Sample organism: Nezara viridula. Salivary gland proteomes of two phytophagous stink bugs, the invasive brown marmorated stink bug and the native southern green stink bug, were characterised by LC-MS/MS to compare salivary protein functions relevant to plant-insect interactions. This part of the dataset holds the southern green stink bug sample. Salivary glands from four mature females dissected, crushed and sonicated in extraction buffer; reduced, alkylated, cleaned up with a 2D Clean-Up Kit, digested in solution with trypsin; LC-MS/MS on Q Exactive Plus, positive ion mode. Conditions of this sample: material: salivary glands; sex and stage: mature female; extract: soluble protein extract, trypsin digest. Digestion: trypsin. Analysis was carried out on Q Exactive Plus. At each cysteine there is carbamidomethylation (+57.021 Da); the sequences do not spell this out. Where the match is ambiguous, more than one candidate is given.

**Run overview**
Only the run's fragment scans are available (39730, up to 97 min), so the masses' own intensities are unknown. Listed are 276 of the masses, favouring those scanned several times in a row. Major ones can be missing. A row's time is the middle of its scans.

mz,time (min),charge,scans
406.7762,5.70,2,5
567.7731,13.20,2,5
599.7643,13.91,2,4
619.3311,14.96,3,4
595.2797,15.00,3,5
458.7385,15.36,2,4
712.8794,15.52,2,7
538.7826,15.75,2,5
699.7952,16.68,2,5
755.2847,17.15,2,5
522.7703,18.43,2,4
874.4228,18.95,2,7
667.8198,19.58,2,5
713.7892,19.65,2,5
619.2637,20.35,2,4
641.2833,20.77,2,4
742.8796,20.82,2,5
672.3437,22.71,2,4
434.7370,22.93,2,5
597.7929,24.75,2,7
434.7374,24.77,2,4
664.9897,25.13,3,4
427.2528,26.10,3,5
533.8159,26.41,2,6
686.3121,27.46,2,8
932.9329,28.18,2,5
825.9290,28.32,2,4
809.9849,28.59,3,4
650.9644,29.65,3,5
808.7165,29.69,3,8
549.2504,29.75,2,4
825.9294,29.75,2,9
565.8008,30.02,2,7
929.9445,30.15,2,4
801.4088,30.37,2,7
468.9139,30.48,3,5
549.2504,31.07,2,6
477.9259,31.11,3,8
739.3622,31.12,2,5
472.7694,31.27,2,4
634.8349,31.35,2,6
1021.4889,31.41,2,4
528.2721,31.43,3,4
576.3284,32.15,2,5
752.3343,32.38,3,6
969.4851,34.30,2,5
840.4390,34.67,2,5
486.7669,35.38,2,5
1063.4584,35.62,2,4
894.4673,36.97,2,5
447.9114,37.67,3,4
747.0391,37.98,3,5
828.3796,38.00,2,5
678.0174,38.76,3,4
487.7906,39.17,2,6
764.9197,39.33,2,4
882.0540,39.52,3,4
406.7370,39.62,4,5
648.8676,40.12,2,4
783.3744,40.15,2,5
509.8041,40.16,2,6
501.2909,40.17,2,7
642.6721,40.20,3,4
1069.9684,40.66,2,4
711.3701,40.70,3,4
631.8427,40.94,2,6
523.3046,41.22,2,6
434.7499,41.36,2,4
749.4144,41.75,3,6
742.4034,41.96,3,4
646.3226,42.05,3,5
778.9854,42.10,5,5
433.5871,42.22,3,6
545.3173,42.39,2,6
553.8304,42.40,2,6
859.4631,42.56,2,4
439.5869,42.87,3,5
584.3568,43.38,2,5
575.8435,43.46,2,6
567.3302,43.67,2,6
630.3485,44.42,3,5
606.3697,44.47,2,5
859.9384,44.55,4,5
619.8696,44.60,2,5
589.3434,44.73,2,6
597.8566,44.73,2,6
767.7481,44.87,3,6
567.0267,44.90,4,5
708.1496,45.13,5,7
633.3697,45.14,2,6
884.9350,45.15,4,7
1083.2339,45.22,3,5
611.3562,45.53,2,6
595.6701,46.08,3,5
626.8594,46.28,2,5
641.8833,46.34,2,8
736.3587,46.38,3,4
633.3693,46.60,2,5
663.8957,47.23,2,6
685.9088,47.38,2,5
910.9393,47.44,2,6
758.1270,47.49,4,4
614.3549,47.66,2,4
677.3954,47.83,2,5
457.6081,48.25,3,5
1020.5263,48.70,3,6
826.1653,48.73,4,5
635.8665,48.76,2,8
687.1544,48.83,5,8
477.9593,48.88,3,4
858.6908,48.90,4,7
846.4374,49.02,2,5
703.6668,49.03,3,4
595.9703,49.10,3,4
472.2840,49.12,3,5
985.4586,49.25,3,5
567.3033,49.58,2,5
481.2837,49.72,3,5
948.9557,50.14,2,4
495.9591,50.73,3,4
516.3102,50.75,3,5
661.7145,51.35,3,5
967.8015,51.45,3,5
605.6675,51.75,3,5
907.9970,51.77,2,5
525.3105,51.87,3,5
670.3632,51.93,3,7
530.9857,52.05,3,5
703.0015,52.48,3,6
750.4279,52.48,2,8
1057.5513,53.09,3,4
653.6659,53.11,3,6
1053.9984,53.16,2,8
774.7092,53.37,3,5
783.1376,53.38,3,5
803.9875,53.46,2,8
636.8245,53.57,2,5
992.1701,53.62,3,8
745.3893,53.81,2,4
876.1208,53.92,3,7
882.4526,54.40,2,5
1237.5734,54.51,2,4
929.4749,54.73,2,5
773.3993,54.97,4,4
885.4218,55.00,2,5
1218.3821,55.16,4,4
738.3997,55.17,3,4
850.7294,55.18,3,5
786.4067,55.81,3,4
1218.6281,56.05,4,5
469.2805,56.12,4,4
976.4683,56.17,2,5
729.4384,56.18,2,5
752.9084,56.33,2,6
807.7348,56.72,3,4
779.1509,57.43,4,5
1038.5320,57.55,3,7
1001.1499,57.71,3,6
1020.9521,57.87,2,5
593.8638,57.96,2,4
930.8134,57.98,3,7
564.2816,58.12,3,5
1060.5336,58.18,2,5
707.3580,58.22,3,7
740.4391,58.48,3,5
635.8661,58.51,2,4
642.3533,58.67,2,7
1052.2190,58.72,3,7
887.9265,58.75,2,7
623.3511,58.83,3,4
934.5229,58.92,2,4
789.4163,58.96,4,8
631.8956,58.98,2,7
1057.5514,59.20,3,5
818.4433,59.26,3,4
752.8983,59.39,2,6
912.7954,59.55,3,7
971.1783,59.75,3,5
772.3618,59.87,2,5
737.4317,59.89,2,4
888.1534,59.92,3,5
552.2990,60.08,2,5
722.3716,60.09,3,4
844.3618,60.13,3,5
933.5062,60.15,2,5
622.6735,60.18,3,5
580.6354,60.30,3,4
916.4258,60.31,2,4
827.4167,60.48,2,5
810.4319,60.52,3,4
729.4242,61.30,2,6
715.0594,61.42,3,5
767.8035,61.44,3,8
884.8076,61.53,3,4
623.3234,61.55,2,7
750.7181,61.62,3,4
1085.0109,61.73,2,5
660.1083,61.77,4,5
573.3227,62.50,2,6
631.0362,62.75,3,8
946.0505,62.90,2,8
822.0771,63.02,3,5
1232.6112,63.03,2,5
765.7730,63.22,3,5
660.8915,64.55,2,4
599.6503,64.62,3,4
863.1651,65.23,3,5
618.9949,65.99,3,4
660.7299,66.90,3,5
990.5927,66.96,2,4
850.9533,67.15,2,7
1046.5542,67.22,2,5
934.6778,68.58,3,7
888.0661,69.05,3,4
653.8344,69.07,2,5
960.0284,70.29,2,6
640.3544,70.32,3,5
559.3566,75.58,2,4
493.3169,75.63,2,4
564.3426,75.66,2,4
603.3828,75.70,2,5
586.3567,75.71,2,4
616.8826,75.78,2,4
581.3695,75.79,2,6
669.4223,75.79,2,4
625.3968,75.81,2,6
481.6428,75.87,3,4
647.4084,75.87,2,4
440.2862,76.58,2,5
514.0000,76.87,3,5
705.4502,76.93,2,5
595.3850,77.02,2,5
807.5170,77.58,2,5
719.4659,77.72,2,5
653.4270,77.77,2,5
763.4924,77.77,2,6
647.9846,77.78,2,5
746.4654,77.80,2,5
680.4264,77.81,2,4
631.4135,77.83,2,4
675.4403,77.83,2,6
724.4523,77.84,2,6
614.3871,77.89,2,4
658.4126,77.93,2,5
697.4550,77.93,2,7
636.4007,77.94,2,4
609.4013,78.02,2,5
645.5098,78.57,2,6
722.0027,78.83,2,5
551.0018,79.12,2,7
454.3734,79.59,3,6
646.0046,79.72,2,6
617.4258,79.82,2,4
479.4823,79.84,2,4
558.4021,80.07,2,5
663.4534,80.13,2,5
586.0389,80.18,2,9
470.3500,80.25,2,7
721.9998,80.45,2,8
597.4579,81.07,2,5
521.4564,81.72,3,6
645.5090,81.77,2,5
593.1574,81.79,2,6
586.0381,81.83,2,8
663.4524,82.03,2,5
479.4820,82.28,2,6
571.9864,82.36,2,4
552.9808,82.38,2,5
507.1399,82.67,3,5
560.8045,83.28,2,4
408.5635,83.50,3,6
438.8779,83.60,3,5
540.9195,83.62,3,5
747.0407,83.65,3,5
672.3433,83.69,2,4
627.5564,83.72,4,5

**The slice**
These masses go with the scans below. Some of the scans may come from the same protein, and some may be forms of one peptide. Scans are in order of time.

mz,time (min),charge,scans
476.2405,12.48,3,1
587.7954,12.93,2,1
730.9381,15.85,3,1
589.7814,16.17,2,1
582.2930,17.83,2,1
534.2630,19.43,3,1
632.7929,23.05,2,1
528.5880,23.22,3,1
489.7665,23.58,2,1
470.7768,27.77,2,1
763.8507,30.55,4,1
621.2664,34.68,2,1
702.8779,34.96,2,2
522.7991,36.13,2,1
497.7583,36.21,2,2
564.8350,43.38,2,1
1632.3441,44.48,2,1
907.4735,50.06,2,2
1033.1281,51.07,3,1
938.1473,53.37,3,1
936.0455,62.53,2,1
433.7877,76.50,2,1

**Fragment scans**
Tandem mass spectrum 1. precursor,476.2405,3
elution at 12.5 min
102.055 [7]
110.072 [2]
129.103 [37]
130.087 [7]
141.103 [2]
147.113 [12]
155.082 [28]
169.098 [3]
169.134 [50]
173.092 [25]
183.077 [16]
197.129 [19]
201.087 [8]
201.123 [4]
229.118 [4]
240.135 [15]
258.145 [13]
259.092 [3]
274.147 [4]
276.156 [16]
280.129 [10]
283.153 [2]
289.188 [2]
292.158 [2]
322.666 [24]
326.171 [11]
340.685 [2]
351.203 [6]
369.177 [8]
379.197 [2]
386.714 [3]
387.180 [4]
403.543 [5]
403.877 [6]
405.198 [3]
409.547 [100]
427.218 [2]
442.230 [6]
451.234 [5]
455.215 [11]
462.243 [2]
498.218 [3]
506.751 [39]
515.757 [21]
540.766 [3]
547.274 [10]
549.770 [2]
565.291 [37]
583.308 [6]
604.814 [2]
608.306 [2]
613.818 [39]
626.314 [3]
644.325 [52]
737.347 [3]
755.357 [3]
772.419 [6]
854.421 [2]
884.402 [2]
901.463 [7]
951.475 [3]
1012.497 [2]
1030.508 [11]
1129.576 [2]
What it could be:
1. EAPVEEKPAAEEK (high)
What each peak is:
147.11,y1
276.16,y2
405.20,y3
547.27,y5
644.33,y6
322.67,y6²⁺
772.42,y7
386.71,y7²⁺
901.46,y8
451.23,y8²⁺
1030.51,y9
515.76,y9²⁺
1129.58,y10
565.29,y10²⁺
613.82,y11²⁺
409.55,y11³⁺
201.09,b2
951.48,b9
129.10,y1-H2O
130.09,y1-NH3
258.15,y2-H2O
626.31,y6-H2O
442.23,y8-H2O²⁺
1012.50,y9-H2O
506.75,y9-H2O²⁺
604.81,y11-H2O²⁺
183.08,b2-H2O
280.13,b3-H2O
379.20,b4-H2O
102.06,a1
173.09,a2
141.10,int. AP-CO
169.10,int. AP
169.13,int. PV-CO
197.13,int. PV
201.12,int. VE-CO
229.12,int. VE
240.14,int. PAA
259.09,int. EE
326.17,int. PVE
369.18,int. PAAE
455.22,int. PVEE
498.22,int. PAAEE
583.31,int. PVEEK

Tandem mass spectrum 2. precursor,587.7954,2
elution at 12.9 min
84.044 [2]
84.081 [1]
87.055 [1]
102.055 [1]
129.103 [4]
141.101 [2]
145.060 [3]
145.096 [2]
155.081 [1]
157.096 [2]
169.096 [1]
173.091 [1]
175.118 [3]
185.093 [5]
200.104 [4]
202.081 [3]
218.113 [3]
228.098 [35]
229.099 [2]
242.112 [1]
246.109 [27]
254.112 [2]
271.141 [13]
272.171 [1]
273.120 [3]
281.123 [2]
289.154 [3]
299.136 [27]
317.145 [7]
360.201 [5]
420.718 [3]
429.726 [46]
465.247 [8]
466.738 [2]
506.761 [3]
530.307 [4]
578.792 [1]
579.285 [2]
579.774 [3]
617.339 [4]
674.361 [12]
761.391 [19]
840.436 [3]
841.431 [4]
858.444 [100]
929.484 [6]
What it could be:
1. SGTAPSGSGIANR (high)
What each peak is:
175.12,y1
360.20,y3
530.31,y5
617.34,y6
674.36,y7
761.39,y8
858.44,y9
429.73,y9²⁺
929.48,y10
465.25,y10²⁺
145.06,b2
246.11,b3
317.15,b4
840.44,y9-H2O
420.72,y9-H2O²⁺
506.76,y11-H2O²⁺
228.10,b3-H2O
299.14,b4-H2O
218.11,a3
289.15,a4
578.79,prec-H2O²⁺
579.29,prec-NH3²⁺
141.10,int. AP-CO
145.10,int. TA-CO
155.08,int. TA-H2O
157.10,int. PS-CO
169.10,int. AP
173.09,int. TA
185.09,int. PS
202.08,int. GSG
242.11,int. PSG
87.06,N immonium

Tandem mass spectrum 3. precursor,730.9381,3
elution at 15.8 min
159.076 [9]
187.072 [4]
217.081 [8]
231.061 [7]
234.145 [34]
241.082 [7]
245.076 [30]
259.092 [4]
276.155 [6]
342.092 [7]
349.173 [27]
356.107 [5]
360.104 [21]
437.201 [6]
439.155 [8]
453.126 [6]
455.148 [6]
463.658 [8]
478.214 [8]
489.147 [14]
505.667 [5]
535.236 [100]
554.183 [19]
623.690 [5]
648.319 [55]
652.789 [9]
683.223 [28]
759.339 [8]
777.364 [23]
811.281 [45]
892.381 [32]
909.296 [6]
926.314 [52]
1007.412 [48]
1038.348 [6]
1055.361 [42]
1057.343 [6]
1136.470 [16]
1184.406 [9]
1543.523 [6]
What it could be:
1. DADHDEQDEEDDELGEDSK (high)
What each peak is:
234.15,y2
349.17,y3
478.21,y4
535.24,y5
648.32,y6
777.36,y7
892.38,y8
1007.41,y9
1136.47,y10
187.07,b2
439.16,b4
554.18,b5
683.22,b6
811.28,b7
926.31,b8
463.66,b8²⁺
1055.36,b9
1184.41,b10
1543.52,b13
759.34,y7-H2O
909.30,b8-NH3
455.15,b8-NH3²⁺
1038.35,b9-NH3
159.08,a2
217.08,int. DE-CO
231.06,int. DD
241.08,int. EE-H2O
245.08,int. DE
259.09,int. EE
342.09,int. EDD-H2O
360.10,int. EDD
489.15,int. DEED

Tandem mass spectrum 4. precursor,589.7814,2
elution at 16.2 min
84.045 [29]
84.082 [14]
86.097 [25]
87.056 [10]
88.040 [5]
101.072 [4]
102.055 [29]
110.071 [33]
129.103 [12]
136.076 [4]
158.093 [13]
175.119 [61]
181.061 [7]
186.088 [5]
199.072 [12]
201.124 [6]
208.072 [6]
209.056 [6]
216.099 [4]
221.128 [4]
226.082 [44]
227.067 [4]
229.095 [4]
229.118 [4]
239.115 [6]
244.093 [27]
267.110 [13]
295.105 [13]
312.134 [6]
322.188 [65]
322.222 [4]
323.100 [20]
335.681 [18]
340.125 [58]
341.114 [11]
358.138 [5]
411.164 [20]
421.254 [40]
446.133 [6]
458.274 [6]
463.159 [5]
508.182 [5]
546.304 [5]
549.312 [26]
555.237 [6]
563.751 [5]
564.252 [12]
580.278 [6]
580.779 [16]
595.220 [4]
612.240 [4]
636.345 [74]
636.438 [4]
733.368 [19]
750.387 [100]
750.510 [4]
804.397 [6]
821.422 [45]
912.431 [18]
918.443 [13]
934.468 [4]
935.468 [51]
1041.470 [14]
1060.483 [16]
What it could be:
1. ENNANSQVFR (high)
What each peak is:
175.12,y1
322.19,y2
421.25,y3
549.31,y4
636.35,y5
750.39,y6
821.42,y7
935.47,y8
244.09,b2
358.14,b3
158.09,y1-NH3
733.37,y6-NH3
804.40,y7-NH3
918.44,y8-NH3
226.08,b2-H2O
227.07,b2-NH3
340.13,b3-H2O
341.11,b3-NH3
411.16,b4-H2O
612.24,b6-H2O
102.06,a1
216.10,a2
580.78,prec-H2O²⁺
186.09,int. NA
84.05,E-H2O immonium
87.06,N immonium
101.07,Q immonium

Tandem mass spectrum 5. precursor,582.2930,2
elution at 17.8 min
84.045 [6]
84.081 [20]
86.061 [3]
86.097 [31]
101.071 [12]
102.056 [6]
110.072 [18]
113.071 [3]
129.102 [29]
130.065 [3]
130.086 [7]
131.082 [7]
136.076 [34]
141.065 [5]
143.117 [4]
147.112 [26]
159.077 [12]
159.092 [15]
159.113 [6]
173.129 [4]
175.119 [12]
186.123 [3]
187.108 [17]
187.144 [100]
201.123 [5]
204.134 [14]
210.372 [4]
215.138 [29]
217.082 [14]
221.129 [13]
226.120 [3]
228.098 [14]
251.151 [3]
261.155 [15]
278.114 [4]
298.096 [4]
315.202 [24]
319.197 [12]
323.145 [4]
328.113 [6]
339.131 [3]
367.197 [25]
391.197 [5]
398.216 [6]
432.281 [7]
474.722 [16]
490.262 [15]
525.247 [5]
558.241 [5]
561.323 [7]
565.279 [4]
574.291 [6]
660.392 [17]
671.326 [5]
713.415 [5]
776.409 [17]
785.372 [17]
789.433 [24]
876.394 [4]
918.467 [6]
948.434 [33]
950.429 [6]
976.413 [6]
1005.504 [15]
What it could be:
1. GTSEEVEITAK (high)
What each peak is:
147.11,y1
319.20,y3
432.28,y4
561.32,y5
660.39,y6
789.43,y7
1005.50,y9
159.08,b2
129.10,y1-H2O
130.09,y1-NH3
201.12,y2-NH3
141.07,b2-H2O
228.10,b3-H2O
131.08,a2
84.05,E-H2O immonium
84.08,K-NH3 immonium
86.10,L/I immonium
102.06,E immonium

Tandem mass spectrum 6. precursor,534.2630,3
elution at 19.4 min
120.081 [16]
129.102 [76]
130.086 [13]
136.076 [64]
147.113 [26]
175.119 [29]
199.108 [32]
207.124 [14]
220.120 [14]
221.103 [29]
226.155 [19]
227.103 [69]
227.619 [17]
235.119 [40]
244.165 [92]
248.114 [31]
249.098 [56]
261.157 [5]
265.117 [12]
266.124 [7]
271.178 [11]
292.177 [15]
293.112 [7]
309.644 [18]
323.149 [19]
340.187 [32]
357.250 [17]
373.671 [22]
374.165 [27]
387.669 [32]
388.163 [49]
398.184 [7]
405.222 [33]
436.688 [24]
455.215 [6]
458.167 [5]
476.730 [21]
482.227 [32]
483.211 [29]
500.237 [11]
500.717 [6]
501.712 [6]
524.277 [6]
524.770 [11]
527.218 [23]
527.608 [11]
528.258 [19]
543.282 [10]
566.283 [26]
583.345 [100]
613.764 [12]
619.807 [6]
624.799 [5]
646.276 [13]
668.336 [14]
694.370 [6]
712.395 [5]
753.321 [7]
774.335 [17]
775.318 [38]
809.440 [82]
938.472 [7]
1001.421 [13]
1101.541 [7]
What it could be:
1. QHPHYEPEPELPK (high)
What each peak is:
147.11,y1
244.17,y2
357.25,y3
583.35,y5
292.18,y5²⁺
712.40,y6
809.44,y7
405.22,y7²⁺
1101.54,y9
619.81,y10²⁺
668.34,y11²⁺
266.12,b2
500.24,b4
129.10,y1-H2O
130.09,y1-NH3
226.16,y2-H2O
694.37,y6-H2O
248.11,b2-H2O
249.10,b2-NH3
482.23,b4-H2O
483.21,b4-NH3
646.28,b5-NH3
323.15,b5-H2O²⁺
774.34,b6-H2O
775.32,b6-NH3
387.67,b6-H2O²⁺
388.16,b6-NH3²⁺
436.69,b7-NH3²⁺
1001.42,b8-NH3
500.72,b8-H2O²⁺
613.76,b10-H2O²⁺
528.26,prec-H2O³⁺
199.11,int. EP-CO
207.12,int. HP-CO
227.10,int. EP
235.12,int. HP
265.12,int. YE-CO
293.11,int. YE
340.19,int. PEL
398.18,int. PHY
566.28,int. PEPEL
753.32,int. PHYEPE
136.08,Y immonium

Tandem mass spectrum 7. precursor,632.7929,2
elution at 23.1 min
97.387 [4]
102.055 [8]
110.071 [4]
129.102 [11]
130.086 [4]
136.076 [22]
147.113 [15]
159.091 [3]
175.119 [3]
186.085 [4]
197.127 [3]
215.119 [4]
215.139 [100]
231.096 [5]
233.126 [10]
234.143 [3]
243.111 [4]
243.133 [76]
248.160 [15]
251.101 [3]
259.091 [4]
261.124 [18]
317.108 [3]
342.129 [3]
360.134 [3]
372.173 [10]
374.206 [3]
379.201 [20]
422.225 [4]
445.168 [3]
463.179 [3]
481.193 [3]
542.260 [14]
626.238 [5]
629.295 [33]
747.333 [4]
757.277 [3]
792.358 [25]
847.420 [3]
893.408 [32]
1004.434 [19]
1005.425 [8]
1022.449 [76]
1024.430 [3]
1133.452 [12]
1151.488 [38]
What it could be:
1. IEETYSYMTK (high)
What each peak is:
147.11,y1
248.16,y2
379.20,y3
542.26,y4
629.30,y5
792.36,y6
893.41,y7
1022.45,y8
1151.49,y9
243.13,b2
372.17,b3
129.10,y1-H2O
130.09,y1-NH3
1004.43,y8-H2O
1005.43,y8-NH3
215.14,a2
231.10,int. ET
251.10,int. YS
259.09,int. EE
481.19,int. ETYS
102.06,E immonium
136.08,Y immonium

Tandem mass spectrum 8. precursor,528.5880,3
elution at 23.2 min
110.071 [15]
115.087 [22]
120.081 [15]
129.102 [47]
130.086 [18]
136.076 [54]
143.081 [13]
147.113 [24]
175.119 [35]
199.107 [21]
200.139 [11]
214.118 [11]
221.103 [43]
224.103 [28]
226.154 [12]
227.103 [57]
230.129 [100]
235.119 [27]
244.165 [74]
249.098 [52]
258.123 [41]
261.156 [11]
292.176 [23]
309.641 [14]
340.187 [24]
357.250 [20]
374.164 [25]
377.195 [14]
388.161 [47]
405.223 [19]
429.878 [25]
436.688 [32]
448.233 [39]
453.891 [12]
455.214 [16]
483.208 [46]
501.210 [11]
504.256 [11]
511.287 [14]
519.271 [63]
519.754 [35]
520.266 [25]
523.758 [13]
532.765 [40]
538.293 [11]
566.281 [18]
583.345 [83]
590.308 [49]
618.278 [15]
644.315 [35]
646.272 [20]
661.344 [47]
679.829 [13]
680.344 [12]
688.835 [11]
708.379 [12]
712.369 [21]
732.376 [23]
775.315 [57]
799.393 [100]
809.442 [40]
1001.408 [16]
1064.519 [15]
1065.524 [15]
Relative to scan 6, the neutral mass is about 17.03 Da lighter. Recurring here: that scan's y1, y2, y3, y5, y5²⁺, y7 and y7²⁺. Moved by the same mass: that scan's b2 to 249.10, b4 to 483.21.
What it could be:
1. (pyro)-QHPHYEPEPELPK (high)
What each peak is:
147.11,y1
244.17,y2
357.25,y3
583.35,y5
292.18,y5²⁺
809.44,y7
405.22,y7²⁺
249.10,b2
483.21,b4
646.27,b5
775.32,b6
388.16,b6²⁺
436.69,b7²⁺
1001.41,b8
501.21,b8²⁺
129.10,y1-H2O
130.09,y1-NH3
226.15,y2-H2O
221.10,a2
455.21,a4
618.28,a5
340.19,int. PEL
566.28,int. PEPEL
110.07,H immonium
136.08,Y immonium

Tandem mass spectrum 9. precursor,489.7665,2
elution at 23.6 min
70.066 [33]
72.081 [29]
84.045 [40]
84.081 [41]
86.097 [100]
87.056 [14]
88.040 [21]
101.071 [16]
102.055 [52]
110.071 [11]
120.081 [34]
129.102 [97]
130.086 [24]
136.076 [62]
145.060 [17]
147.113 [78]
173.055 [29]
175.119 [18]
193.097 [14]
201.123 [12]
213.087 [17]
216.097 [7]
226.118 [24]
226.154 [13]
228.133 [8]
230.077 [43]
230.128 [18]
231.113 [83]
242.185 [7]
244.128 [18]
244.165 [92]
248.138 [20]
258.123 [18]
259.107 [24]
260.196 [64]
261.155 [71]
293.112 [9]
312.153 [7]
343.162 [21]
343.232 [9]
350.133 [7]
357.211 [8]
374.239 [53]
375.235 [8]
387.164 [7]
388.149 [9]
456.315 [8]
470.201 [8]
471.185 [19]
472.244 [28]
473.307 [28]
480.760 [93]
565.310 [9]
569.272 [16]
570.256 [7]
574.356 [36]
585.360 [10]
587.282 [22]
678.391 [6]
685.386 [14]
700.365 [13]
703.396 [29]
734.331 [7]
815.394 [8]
What it could be:
1. QFETVLNK (high)
What each peak is:
147.11,y1
261.16,y2
374.24,y3
473.31,y4
574.36,y5
703.40,y6
129.10,y1-H2O
130.09,y1-NH3
244.13,y2-NH3
357.21,y3-NH3
685.39,y6-H2O
258.12,b2-H2O
259.11,b2-NH3
387.16,b3-H2O
388.15,b3-NH3
587.28,b5-H2O
700.37,b6-H2O
815.39,b7-NH3
101.07,a1
248.14,a2
480.76,prec-H2O²⁺
201.12,int. TV
228.13,int. LN
72.08,V immonium
84.05,E-H2O immonium
84.08,K-NH3 immonium
86.10,L/I immonium
87.06,N immonium
102.06,E immonium
120.08,F immonium

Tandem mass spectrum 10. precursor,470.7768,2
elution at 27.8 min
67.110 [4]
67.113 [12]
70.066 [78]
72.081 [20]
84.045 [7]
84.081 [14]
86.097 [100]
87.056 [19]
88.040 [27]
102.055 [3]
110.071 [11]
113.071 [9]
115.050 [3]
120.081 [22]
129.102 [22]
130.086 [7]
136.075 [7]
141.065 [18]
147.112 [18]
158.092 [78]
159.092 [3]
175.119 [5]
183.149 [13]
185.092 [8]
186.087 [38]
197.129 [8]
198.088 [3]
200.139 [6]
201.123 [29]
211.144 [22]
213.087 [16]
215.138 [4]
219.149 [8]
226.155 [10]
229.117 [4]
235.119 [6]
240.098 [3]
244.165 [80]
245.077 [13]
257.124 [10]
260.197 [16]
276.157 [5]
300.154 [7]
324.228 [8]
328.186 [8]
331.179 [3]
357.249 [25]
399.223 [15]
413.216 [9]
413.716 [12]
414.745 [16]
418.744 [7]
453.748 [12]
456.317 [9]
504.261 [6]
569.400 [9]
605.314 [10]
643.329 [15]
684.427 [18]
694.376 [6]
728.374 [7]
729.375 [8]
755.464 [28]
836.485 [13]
What it could be:
1. NAADLVLPK (high)
What each peak is:
147.11,y1
244.17,y2
357.25,y3
456.32,y4
569.40,y5
684.43,y6
755.46,y7
186.09,b2
257.12,b3
129.10,y1-H2O
130.09,y1-NH3
226.16,y2-H2O
240.10,b3-NH3
87.06,a1
158.09,a2
183.15,int. LP-CO
201.12,int. DL-CO
211.14,int. LP
229.12,int. DL
300.15,int. ADL
328.19,int. DLV
399.22,int. ADLV
70.07,P immonium
72.08,V immonium
84.08,K-NH3 immonium
86.10,L/I immonium
88.04,D immonium

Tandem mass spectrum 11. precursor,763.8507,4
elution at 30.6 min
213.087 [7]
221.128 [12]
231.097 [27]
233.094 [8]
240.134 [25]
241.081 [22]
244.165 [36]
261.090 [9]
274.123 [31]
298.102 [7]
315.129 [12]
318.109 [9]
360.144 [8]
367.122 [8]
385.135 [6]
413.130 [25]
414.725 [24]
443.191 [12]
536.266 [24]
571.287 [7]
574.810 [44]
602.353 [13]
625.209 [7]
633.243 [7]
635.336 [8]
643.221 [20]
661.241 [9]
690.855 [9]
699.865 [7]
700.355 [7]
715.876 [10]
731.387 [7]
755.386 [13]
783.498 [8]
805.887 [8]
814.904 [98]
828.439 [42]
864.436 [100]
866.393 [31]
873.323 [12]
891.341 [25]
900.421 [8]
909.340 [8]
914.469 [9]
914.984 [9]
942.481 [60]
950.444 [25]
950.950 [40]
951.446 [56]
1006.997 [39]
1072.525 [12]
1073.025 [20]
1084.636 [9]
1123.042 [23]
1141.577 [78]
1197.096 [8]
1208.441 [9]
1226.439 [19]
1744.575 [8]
What it could be:
1. EEGDETFTMEGVVTEEKPSEPETEKPK (high)
What each peak is:
244.17,y2
602.35,y5
731.39,y6
828.44,y7
414.73,y7²⁺
1141.58,y10
571.29,y10²⁺
635.34,y11²⁺
699.87,y12²⁺
814.90,y14²⁺
864.44,y15²⁺
942.48,y17²⁺
1007.00,y18²⁺
1072.53,y19²⁺
1123.04,y20²⁺
661.24,b6
909.34,b8
1226.44,b11
690.86,y12-H2O²⁺
755.39,y13-H2O²⁺
805.89,y14-H2O²⁺
241.08,b2-H2O
298.10,b3-H2O
413.13,b4-H2O
643.22,b6-H2O
891.34,b8-H2O
1208.44,b11-H2O
231.10,a2
233.09,int. TM
261.09,int. ME
318.11,int. MEG
1073.03,y19²⁺ M+1

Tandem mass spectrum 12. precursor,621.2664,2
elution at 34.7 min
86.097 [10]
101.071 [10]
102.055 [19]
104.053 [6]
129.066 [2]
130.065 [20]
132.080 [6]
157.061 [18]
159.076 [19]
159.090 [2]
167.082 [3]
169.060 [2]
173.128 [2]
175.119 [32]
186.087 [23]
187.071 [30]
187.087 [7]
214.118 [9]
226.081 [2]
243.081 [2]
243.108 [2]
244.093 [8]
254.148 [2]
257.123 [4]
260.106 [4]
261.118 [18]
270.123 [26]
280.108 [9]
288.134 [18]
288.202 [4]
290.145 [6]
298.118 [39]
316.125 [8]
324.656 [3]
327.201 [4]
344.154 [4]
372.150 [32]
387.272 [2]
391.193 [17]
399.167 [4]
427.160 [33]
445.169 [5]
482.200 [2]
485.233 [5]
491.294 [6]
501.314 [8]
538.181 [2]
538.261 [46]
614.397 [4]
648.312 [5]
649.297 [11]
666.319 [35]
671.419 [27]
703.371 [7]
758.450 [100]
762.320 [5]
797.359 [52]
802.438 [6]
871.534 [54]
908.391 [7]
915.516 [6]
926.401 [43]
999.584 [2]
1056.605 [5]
What it could be:
1. EWEMQFTDR (high)
What each peak is:
175.12,y1
290.15,y2
391.19,y3
538.26,y4
666.32,y5
797.36,y6
926.40,y7
316.13,b2
445.17,b3
261.12,y4-NH3²⁺
648.31,y5-H2O
649.30,y5-NH3
324.66,y5-H2O²⁺
908.39,y7-H2O
298.12,b2-H2O
427.16,b3-H2O
102.06,a1
288.13,a2
260.11,int. MQ
101.07,Q immonium
104.05,M immonium
159.09,W immonium
Probably mixed in: DAGQISGLNVLR, 2+, precursor 621.84. Ions: b2 187.07, b3 244.09, y2 288.20, b4 372.15, y3 387.27, b5 485.23, y4 501.31, y5 614.40, y6 671.42, y7 758.45, y8 871.53

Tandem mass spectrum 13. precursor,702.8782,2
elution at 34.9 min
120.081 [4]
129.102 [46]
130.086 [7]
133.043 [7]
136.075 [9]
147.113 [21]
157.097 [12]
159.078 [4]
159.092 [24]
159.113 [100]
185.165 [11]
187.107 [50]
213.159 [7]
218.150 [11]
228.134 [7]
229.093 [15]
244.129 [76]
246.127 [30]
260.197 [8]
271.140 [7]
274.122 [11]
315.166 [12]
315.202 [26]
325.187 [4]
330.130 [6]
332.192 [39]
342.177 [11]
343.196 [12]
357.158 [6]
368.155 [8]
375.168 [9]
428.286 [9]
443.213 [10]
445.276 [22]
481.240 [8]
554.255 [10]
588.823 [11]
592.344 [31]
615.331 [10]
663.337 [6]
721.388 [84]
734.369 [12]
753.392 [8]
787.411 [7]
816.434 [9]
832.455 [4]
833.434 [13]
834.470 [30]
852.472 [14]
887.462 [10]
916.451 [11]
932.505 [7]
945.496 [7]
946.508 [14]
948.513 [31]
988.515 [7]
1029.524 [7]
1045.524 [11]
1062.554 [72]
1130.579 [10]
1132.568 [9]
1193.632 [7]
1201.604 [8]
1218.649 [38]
What it could be:
1. SVGVNNIEFINAK (high)
What each peak is:
147.11,y1
218.15,y2
332.19,y3
445.28,y4
592.34,y5
721.39,y6
834.47,y7
948.51,y8
1062.55,y9
1218.65,y11
187.11,b2
244.13,b3
343.20,b4
129.10,y1-H2O
130.09,y1-NH3
315.17,y3-NH3
1045.52,y9-NH3
325.19,b4-H2O
554.26,b6-NH3
159.11,a2
315.20,a4
157.10,int. VG
228.13,int. NI
229.09,int. NN
271.14,int. GVN
342.18,int. NNI
120.08,F immonium
Probably mixed in: CLTLENMNPAIK, 2+, precursor 702.35. Ions: y2 260.20, b2 274.12, b3 375.17, y4 428.29, y7 787.41, y8 916.45, y10 1130.58

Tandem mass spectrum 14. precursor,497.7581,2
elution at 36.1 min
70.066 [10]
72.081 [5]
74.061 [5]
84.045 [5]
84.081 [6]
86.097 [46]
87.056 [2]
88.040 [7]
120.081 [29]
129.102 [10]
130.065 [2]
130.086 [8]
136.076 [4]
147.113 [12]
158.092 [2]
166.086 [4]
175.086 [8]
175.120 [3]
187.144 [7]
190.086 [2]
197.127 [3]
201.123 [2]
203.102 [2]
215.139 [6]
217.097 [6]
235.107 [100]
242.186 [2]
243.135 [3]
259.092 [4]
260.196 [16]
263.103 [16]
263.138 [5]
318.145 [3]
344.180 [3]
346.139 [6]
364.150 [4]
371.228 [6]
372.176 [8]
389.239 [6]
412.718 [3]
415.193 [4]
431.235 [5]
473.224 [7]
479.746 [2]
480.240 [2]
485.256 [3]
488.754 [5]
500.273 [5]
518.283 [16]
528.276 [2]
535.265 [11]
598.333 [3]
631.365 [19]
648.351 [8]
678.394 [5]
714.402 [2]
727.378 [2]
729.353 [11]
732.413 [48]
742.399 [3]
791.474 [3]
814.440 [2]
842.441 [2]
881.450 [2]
What it could be:
1. DFTLEELK (high)
What each peak is:
147.11,y1
260.20,y2
389.24,y3
518.28,y4
631.37,y5
732.41,y6
263.10,b2
364.15,b3
129.10,y1-H2O
130.09,y1-NH3
242.19,y2-H2O
371.23,y3-H2O
500.27,y4-H2O
714.40,y6-H2O
431.24,y7-H2O²⁺
346.14,b3-H2O
88.04,a1
235.11,a2
488.75,prec-H2O²⁺
187.14,int. TL-CO
197.13,int. TL-H2O
215.14,int. TL
243.14,int. LE
259.09,int. EE
344.18,int. TLE
372.18,int. LEE
473.22,int. TLEE
485.26,int. LEEL
74.06,T immonium
84.05,E-H2O immonium
84.08,K-NH3 immonium
86.10,L/I immonium
120.08,F immonium
Probably mixed in: REELSNILTQMR, 3+, precursor 497.26. Ions: y1 175.12, b3 415.19, b4 528.28, y4 535.27, y5 648.35, b6 729.35, b7 842.44

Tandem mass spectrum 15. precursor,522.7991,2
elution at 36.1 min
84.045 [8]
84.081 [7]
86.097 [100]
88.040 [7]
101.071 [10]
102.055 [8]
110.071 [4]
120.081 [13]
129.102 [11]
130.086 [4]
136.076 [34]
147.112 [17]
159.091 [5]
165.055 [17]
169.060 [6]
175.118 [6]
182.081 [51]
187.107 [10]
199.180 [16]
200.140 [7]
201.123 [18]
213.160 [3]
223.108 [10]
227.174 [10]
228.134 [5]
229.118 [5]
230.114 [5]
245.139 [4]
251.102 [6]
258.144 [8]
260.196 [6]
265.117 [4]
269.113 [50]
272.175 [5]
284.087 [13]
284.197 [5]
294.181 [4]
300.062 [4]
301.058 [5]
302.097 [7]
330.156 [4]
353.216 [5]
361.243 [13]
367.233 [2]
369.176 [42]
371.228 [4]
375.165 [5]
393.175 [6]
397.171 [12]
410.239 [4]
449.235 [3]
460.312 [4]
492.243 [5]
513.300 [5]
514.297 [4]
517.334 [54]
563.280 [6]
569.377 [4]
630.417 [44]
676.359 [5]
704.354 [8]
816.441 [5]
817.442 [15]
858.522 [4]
What it could be:
1. EGDILGVTLK (high)
What each peak is:
147.11,y1
260.20,y2
361.24,y3
460.31,y4
517.33,y5
630.42,y6
858.52,y8
302.10,b3
129.10,y1-H2O
130.09,y1-NH3
169.06,b2-H2O
284.09,b3-H2O
397.17,b4-H2O
102.06,a1
258.14,int. GVT
284.20,int. ILG
371.23,int. LGVT
84.05,E-H2O immonium
84.08,K-NH3 immonium
86.10,L/I immonium
88.04,D immonium

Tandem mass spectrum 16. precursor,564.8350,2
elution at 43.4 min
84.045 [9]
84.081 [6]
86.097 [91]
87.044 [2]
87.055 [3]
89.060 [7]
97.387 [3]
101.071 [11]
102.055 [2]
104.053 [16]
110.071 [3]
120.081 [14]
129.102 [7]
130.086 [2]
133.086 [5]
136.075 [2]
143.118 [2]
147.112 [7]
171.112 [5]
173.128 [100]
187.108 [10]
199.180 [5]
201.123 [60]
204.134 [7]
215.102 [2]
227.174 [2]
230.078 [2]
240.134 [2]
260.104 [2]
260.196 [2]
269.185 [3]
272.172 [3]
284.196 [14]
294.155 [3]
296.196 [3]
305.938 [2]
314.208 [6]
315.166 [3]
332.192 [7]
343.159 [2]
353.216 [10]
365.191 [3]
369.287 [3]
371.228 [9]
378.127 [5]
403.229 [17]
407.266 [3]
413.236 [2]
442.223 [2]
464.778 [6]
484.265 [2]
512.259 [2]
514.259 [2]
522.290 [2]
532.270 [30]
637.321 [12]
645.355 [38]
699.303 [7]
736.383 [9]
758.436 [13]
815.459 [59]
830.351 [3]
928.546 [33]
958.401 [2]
What it could be:
1. SILGLIEAQGK (high)
What each peak is:
147.11,y1
204.13,y2
332.19,y3
403.23,y4
532.27,y5
645.36,y6
758.44,y7
815.46,y8
928.55,y9
464.78,y9²⁺
201.12,b2
314.21,b3
371.23,b4
129.10,y1-H2O
130.09,y1-NH3
187.11,y2-NH3
315.17,y3-NH3
514.26,y5-H2O
296.20,b3-H2O
353.22,b4-H2O
173.13,a2
143.12,int. LG-CO
171.11,int. LG
199.18,int. IL-CO
227.17,int. IL
284.20,int. ILG
413.24,int. GLIE
84.05,E-H2O immonium
84.08,K-NH3 immonium
86.10,L/I immonium
101.07,Q immonium
102.06,E immonium

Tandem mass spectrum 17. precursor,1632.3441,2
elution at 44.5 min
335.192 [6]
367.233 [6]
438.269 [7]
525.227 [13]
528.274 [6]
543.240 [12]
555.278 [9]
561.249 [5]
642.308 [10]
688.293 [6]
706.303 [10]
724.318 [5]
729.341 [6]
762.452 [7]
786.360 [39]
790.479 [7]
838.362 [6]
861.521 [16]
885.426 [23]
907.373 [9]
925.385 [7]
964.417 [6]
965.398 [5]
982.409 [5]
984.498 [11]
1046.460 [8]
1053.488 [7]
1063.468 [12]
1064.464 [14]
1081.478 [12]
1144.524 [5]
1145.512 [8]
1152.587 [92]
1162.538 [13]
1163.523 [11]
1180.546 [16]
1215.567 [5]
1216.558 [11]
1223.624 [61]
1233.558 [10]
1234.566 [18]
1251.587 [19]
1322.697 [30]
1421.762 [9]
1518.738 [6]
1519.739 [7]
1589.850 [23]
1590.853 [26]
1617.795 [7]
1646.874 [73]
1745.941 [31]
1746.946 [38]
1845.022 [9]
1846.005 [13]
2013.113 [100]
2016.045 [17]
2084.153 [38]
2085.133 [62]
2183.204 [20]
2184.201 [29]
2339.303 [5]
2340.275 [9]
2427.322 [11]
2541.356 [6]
What it could be: no confident match

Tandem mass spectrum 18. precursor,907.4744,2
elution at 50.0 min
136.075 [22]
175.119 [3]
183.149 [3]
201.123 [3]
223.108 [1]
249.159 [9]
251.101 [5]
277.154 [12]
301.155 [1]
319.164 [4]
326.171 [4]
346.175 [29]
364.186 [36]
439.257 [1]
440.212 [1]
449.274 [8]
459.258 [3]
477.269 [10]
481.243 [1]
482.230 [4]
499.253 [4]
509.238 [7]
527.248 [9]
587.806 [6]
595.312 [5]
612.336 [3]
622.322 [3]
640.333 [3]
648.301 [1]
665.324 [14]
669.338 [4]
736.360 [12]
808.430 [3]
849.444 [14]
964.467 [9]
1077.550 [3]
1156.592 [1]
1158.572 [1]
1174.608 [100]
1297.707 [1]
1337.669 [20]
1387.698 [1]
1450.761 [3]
What it could be:
1. ISYLYPIDIAPYTER (high)
What each peak is:
175.12,y1
665.32,y5
736.36,y6
849.44,y7
964.47,y8
1077.55,y9
1174.61,y10
587.81,y10²⁺
1337.67,y11
669.34,y11²⁺
1450.76,y12
201.12,b2
364.19,b3
477.27,b4
640.33,b5
648.30,y5-NH3
1156.59,y10-H2O
346.18,b3-H2O
459.26,b4-H2O
622.32,b5-H2O
449.27,a4
612.34,a5
223.11,int. SY-CO
249.16,int. YL-CO
251.10,int. SY
277.15,int. YL
326.17,int. PID
439.26,int. PIDI
527.25,int. SYLY
136.08,Y immonium

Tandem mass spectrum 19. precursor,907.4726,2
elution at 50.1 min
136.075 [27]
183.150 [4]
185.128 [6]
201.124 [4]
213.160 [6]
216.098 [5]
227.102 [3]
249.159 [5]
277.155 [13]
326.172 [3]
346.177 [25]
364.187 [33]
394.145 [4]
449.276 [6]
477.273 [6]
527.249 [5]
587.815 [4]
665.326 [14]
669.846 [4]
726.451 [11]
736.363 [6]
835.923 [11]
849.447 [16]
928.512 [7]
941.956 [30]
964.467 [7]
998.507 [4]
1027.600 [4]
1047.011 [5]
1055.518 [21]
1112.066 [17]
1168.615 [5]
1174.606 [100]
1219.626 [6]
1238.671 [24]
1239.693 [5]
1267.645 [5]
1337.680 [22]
Same precursor as scan 18 and at about the same time. Recurring here: scan 18's b4, y5, y6, y7, y8, y10, y10²⁺ and y11.
What it could be:
1. ISYLYPIDIAPYTER (high)
What each peak is:
665.33,y5
736.36,y6
849.45,y7
964.47,y8
1174.61,y10
587.82,y10²⁺
1337.68,y11
201.12,b2
364.19,b3
477.27,b4
346.18,b3-H2O
449.28,a4
185.13,int. IA
249.16,int. YL-CO
277.16,int. YL
326.17,int. PID
527.25,int. SYLY
136.08,Y immonium

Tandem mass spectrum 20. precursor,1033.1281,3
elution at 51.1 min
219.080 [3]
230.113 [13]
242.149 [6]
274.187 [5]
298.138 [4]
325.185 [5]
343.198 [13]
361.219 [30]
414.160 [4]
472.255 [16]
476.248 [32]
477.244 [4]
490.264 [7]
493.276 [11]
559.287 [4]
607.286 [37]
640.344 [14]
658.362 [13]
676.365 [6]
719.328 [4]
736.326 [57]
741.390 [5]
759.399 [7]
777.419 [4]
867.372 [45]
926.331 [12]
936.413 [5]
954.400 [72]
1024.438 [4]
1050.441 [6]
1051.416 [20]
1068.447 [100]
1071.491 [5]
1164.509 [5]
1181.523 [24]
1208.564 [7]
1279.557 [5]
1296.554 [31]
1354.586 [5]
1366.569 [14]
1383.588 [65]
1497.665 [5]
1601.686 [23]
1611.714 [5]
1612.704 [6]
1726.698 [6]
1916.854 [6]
What it could be:
1. GLATFSVTGGSETYDDLSDLNSMEMDSVR (high)
What each peak is:
274.19,y2
361.22,y3
476.25,y4
607.29,y5
736.33,y6
867.37,y7
954.40,y8
1068.45,y9
1181.52,y10
1296.55,y11
1383.59,y12
1611.71,y14
1726.70,y15
242.15,b3
343.20,b4
490.26,b5
676.37,b7
777.42,b8
1208.56,b13
1601.69,b16
1916.85,b19
230.11,y4-NH3²⁺
1050.44,y9-H2O
1051.42,y9-NH3
1164.51,y10-NH3
1366.57,y12-NH3
325.19,b4-H2O
472.26,b5-H2O
559.29,b6-H2O
658.36,b7-H2O
759.40,b8-H2O
219.08,int. SM
1612.70,y14 M+1

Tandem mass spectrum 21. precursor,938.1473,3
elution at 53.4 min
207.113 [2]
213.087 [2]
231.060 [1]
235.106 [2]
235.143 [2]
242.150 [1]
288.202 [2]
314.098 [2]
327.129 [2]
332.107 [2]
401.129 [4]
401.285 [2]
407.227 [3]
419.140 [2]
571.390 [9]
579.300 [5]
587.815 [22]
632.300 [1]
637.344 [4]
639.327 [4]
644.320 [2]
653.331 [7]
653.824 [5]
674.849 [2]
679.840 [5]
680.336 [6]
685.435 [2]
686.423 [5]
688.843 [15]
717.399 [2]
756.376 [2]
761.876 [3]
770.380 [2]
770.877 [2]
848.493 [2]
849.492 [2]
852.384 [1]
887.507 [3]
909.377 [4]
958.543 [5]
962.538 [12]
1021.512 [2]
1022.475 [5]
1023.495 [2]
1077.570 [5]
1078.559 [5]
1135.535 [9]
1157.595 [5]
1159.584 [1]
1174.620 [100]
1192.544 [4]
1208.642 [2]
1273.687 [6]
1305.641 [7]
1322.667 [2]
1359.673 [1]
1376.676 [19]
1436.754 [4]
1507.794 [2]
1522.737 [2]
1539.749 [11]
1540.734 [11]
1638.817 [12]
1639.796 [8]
What it could be:
1. DDTSPAANHILGLAYVPDNYNGLILR (high)
What each peak is:
288.20,y2
401.29,y3
571.39,y5
685.44,y6
848.49,y7
962.54,y8
1077.57,y9
1174.62,y10
587.82,y10²⁺
1273.69,y11
637.34,y11²⁺
1436.75,y12
1507.79,y13
231.06,b2
332.11,b3
419.14,b4
909.38,b9
1135.54,b11
1192.54,b12
1305.64,b13
653.33,b13²⁺
1376.68,b14
688.84,b14²⁺
1539.75,b15
770.38,b15²⁺
1638.82,b16
1157.60,y10-NH3
579.30,y10-NH3²⁺
314.10,b3-H2O
401.13,b4-H2O
644.32,b13-H2O²⁺
1359.67,b14-NH3
679.84,b14-H2O²⁺
680.34,b14-NH3²⁺
1522.74,b15-NH3
207.11,int. AY-CO
213.09,int. PD
235.11,int. AY
242.15,int. GLA
327.13,int. PDN
770.88,b15²⁺ M+1

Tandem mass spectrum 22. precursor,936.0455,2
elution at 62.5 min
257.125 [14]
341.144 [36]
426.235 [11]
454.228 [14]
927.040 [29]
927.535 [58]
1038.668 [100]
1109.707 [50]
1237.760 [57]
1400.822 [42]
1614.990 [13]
What it could be:
1. QQTLYQAPTVLLNLLR (fairly high)
What each peak is:
1038.67,y9
1109.71,y10
1237.76,y11
1400.82,y12
257.13,b2
341.14,b3-NH3
454.23,b4-NH3
927.04,prec-H2O²⁺
927.54,prec-NH3²⁺

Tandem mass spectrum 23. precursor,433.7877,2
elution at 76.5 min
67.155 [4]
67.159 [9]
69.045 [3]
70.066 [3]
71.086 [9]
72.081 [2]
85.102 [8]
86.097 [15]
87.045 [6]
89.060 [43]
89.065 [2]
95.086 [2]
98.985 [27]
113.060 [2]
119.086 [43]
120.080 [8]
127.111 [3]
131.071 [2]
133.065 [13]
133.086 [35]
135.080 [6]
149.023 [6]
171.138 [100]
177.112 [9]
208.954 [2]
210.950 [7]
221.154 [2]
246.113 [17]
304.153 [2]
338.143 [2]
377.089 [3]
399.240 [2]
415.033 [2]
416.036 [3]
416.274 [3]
What it could be: unknown

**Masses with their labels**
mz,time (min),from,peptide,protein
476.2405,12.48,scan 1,EAPVEEKPAAEEK,Uncharacterized protein (A0A9P0HJG1)
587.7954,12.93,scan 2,SGTAPSGSGIANR,Uncharacterized protein (A0A9P0HJG1)
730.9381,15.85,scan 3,DADHDEQDEEDDELGEDSK,Uncharacterized protein (A0A9P0HJG1)
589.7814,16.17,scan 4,ENNANSQVFR,Uncharacterized protein (A0A9P0HJG1)
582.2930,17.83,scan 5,GTSEEVEITAK,Midasin (A0A9P0MTR1)
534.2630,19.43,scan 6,QHPHYEPEPELPK,Cytochrome b5 heme-binding domain-containing protein (A0A9P0E378)
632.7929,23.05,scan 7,IEETYSYMTK,Uncharacterized protein (A0A9P0HJG1)
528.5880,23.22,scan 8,(pyro)-QHPHYEPEPELPK,Cytochrome b5 heme-binding domain-containing protein (A0A9P0E378)
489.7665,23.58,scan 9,QFETVLNK,Uncharacterized protein (A0A9P0HJG1)
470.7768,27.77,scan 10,NAADLVLPK,Uncharacterized protein (A0A9P0HJG1)
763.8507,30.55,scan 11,EEGDETFTMEGVVTEEKPSEPETEKPK,Uncharacterized protein (A0A9P0HJG1)
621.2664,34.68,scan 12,EWEMQFTDR,Cytochrome b5 heme-binding domain-containing protein (A0A9P0E378)
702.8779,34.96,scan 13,SVGVNNIEFINAK,Uncharacterized protein (A0A9P0HJG1)
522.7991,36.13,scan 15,EGDILGVTLK,Uncharacterized protein (A0A9P0HJG1)
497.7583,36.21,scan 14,DFTLEELK,Cytochrome b5 heme-binding domain-containing protein (A0A9P0E378)
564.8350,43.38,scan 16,SILGLIEAQGK,Uncharacterized protein (A0A9P0HJG1)
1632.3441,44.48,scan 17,unknown,-
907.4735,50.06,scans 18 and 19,ISYLYPIDIAPYTER,Uncharacterized protein (A0A9P0HJG1)
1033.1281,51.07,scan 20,GLATFSVTGGSETYDDLSDLNSMEMDSVR,Cytochrome b5 heme-binding domain-containing protein (A0A9P0E378)
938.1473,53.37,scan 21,DDTSPAANHILGLAYVPDNYNGLILR,Uncharacterized protein (A0A9P0HJG1)
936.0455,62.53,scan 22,QQTLYQAPTVLLNLLR,Midasin (A0A9P0MTR1)
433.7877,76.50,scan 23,unknown,-

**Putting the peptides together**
- Scans 1, 2, 3, 4, 7, 9, 10, 11, 13, 15, 16, 18, 19 and 21: 13 peptides of Uncharacterized protein (NEZAVI_LOCUS12289, A0A9P0HJG1). These scans cover residues 70-88, 221-229, 330-339, 371-410, 444-463, 507-532, 546-556, 603-615, 672-679, 682-696 and 707-719 of its 879 residues.
- Scans 5 and 22: 2 peptides of Midasin (NEZAVI_LOCUS11115, A0A9P0MTR1). These scans cover residues 1119-1129 and 1261-1276 of its 1648 residues.
- Scans 6, 8, 12, 14 and 20: 4 peptides of Cytochrome b5 heme-binding domain-containing protein (NEZAVI_LOCUS2011, A0A9P0E378). These scans cover residues 47-59, 64-71 and 117-154 of its 191 residues.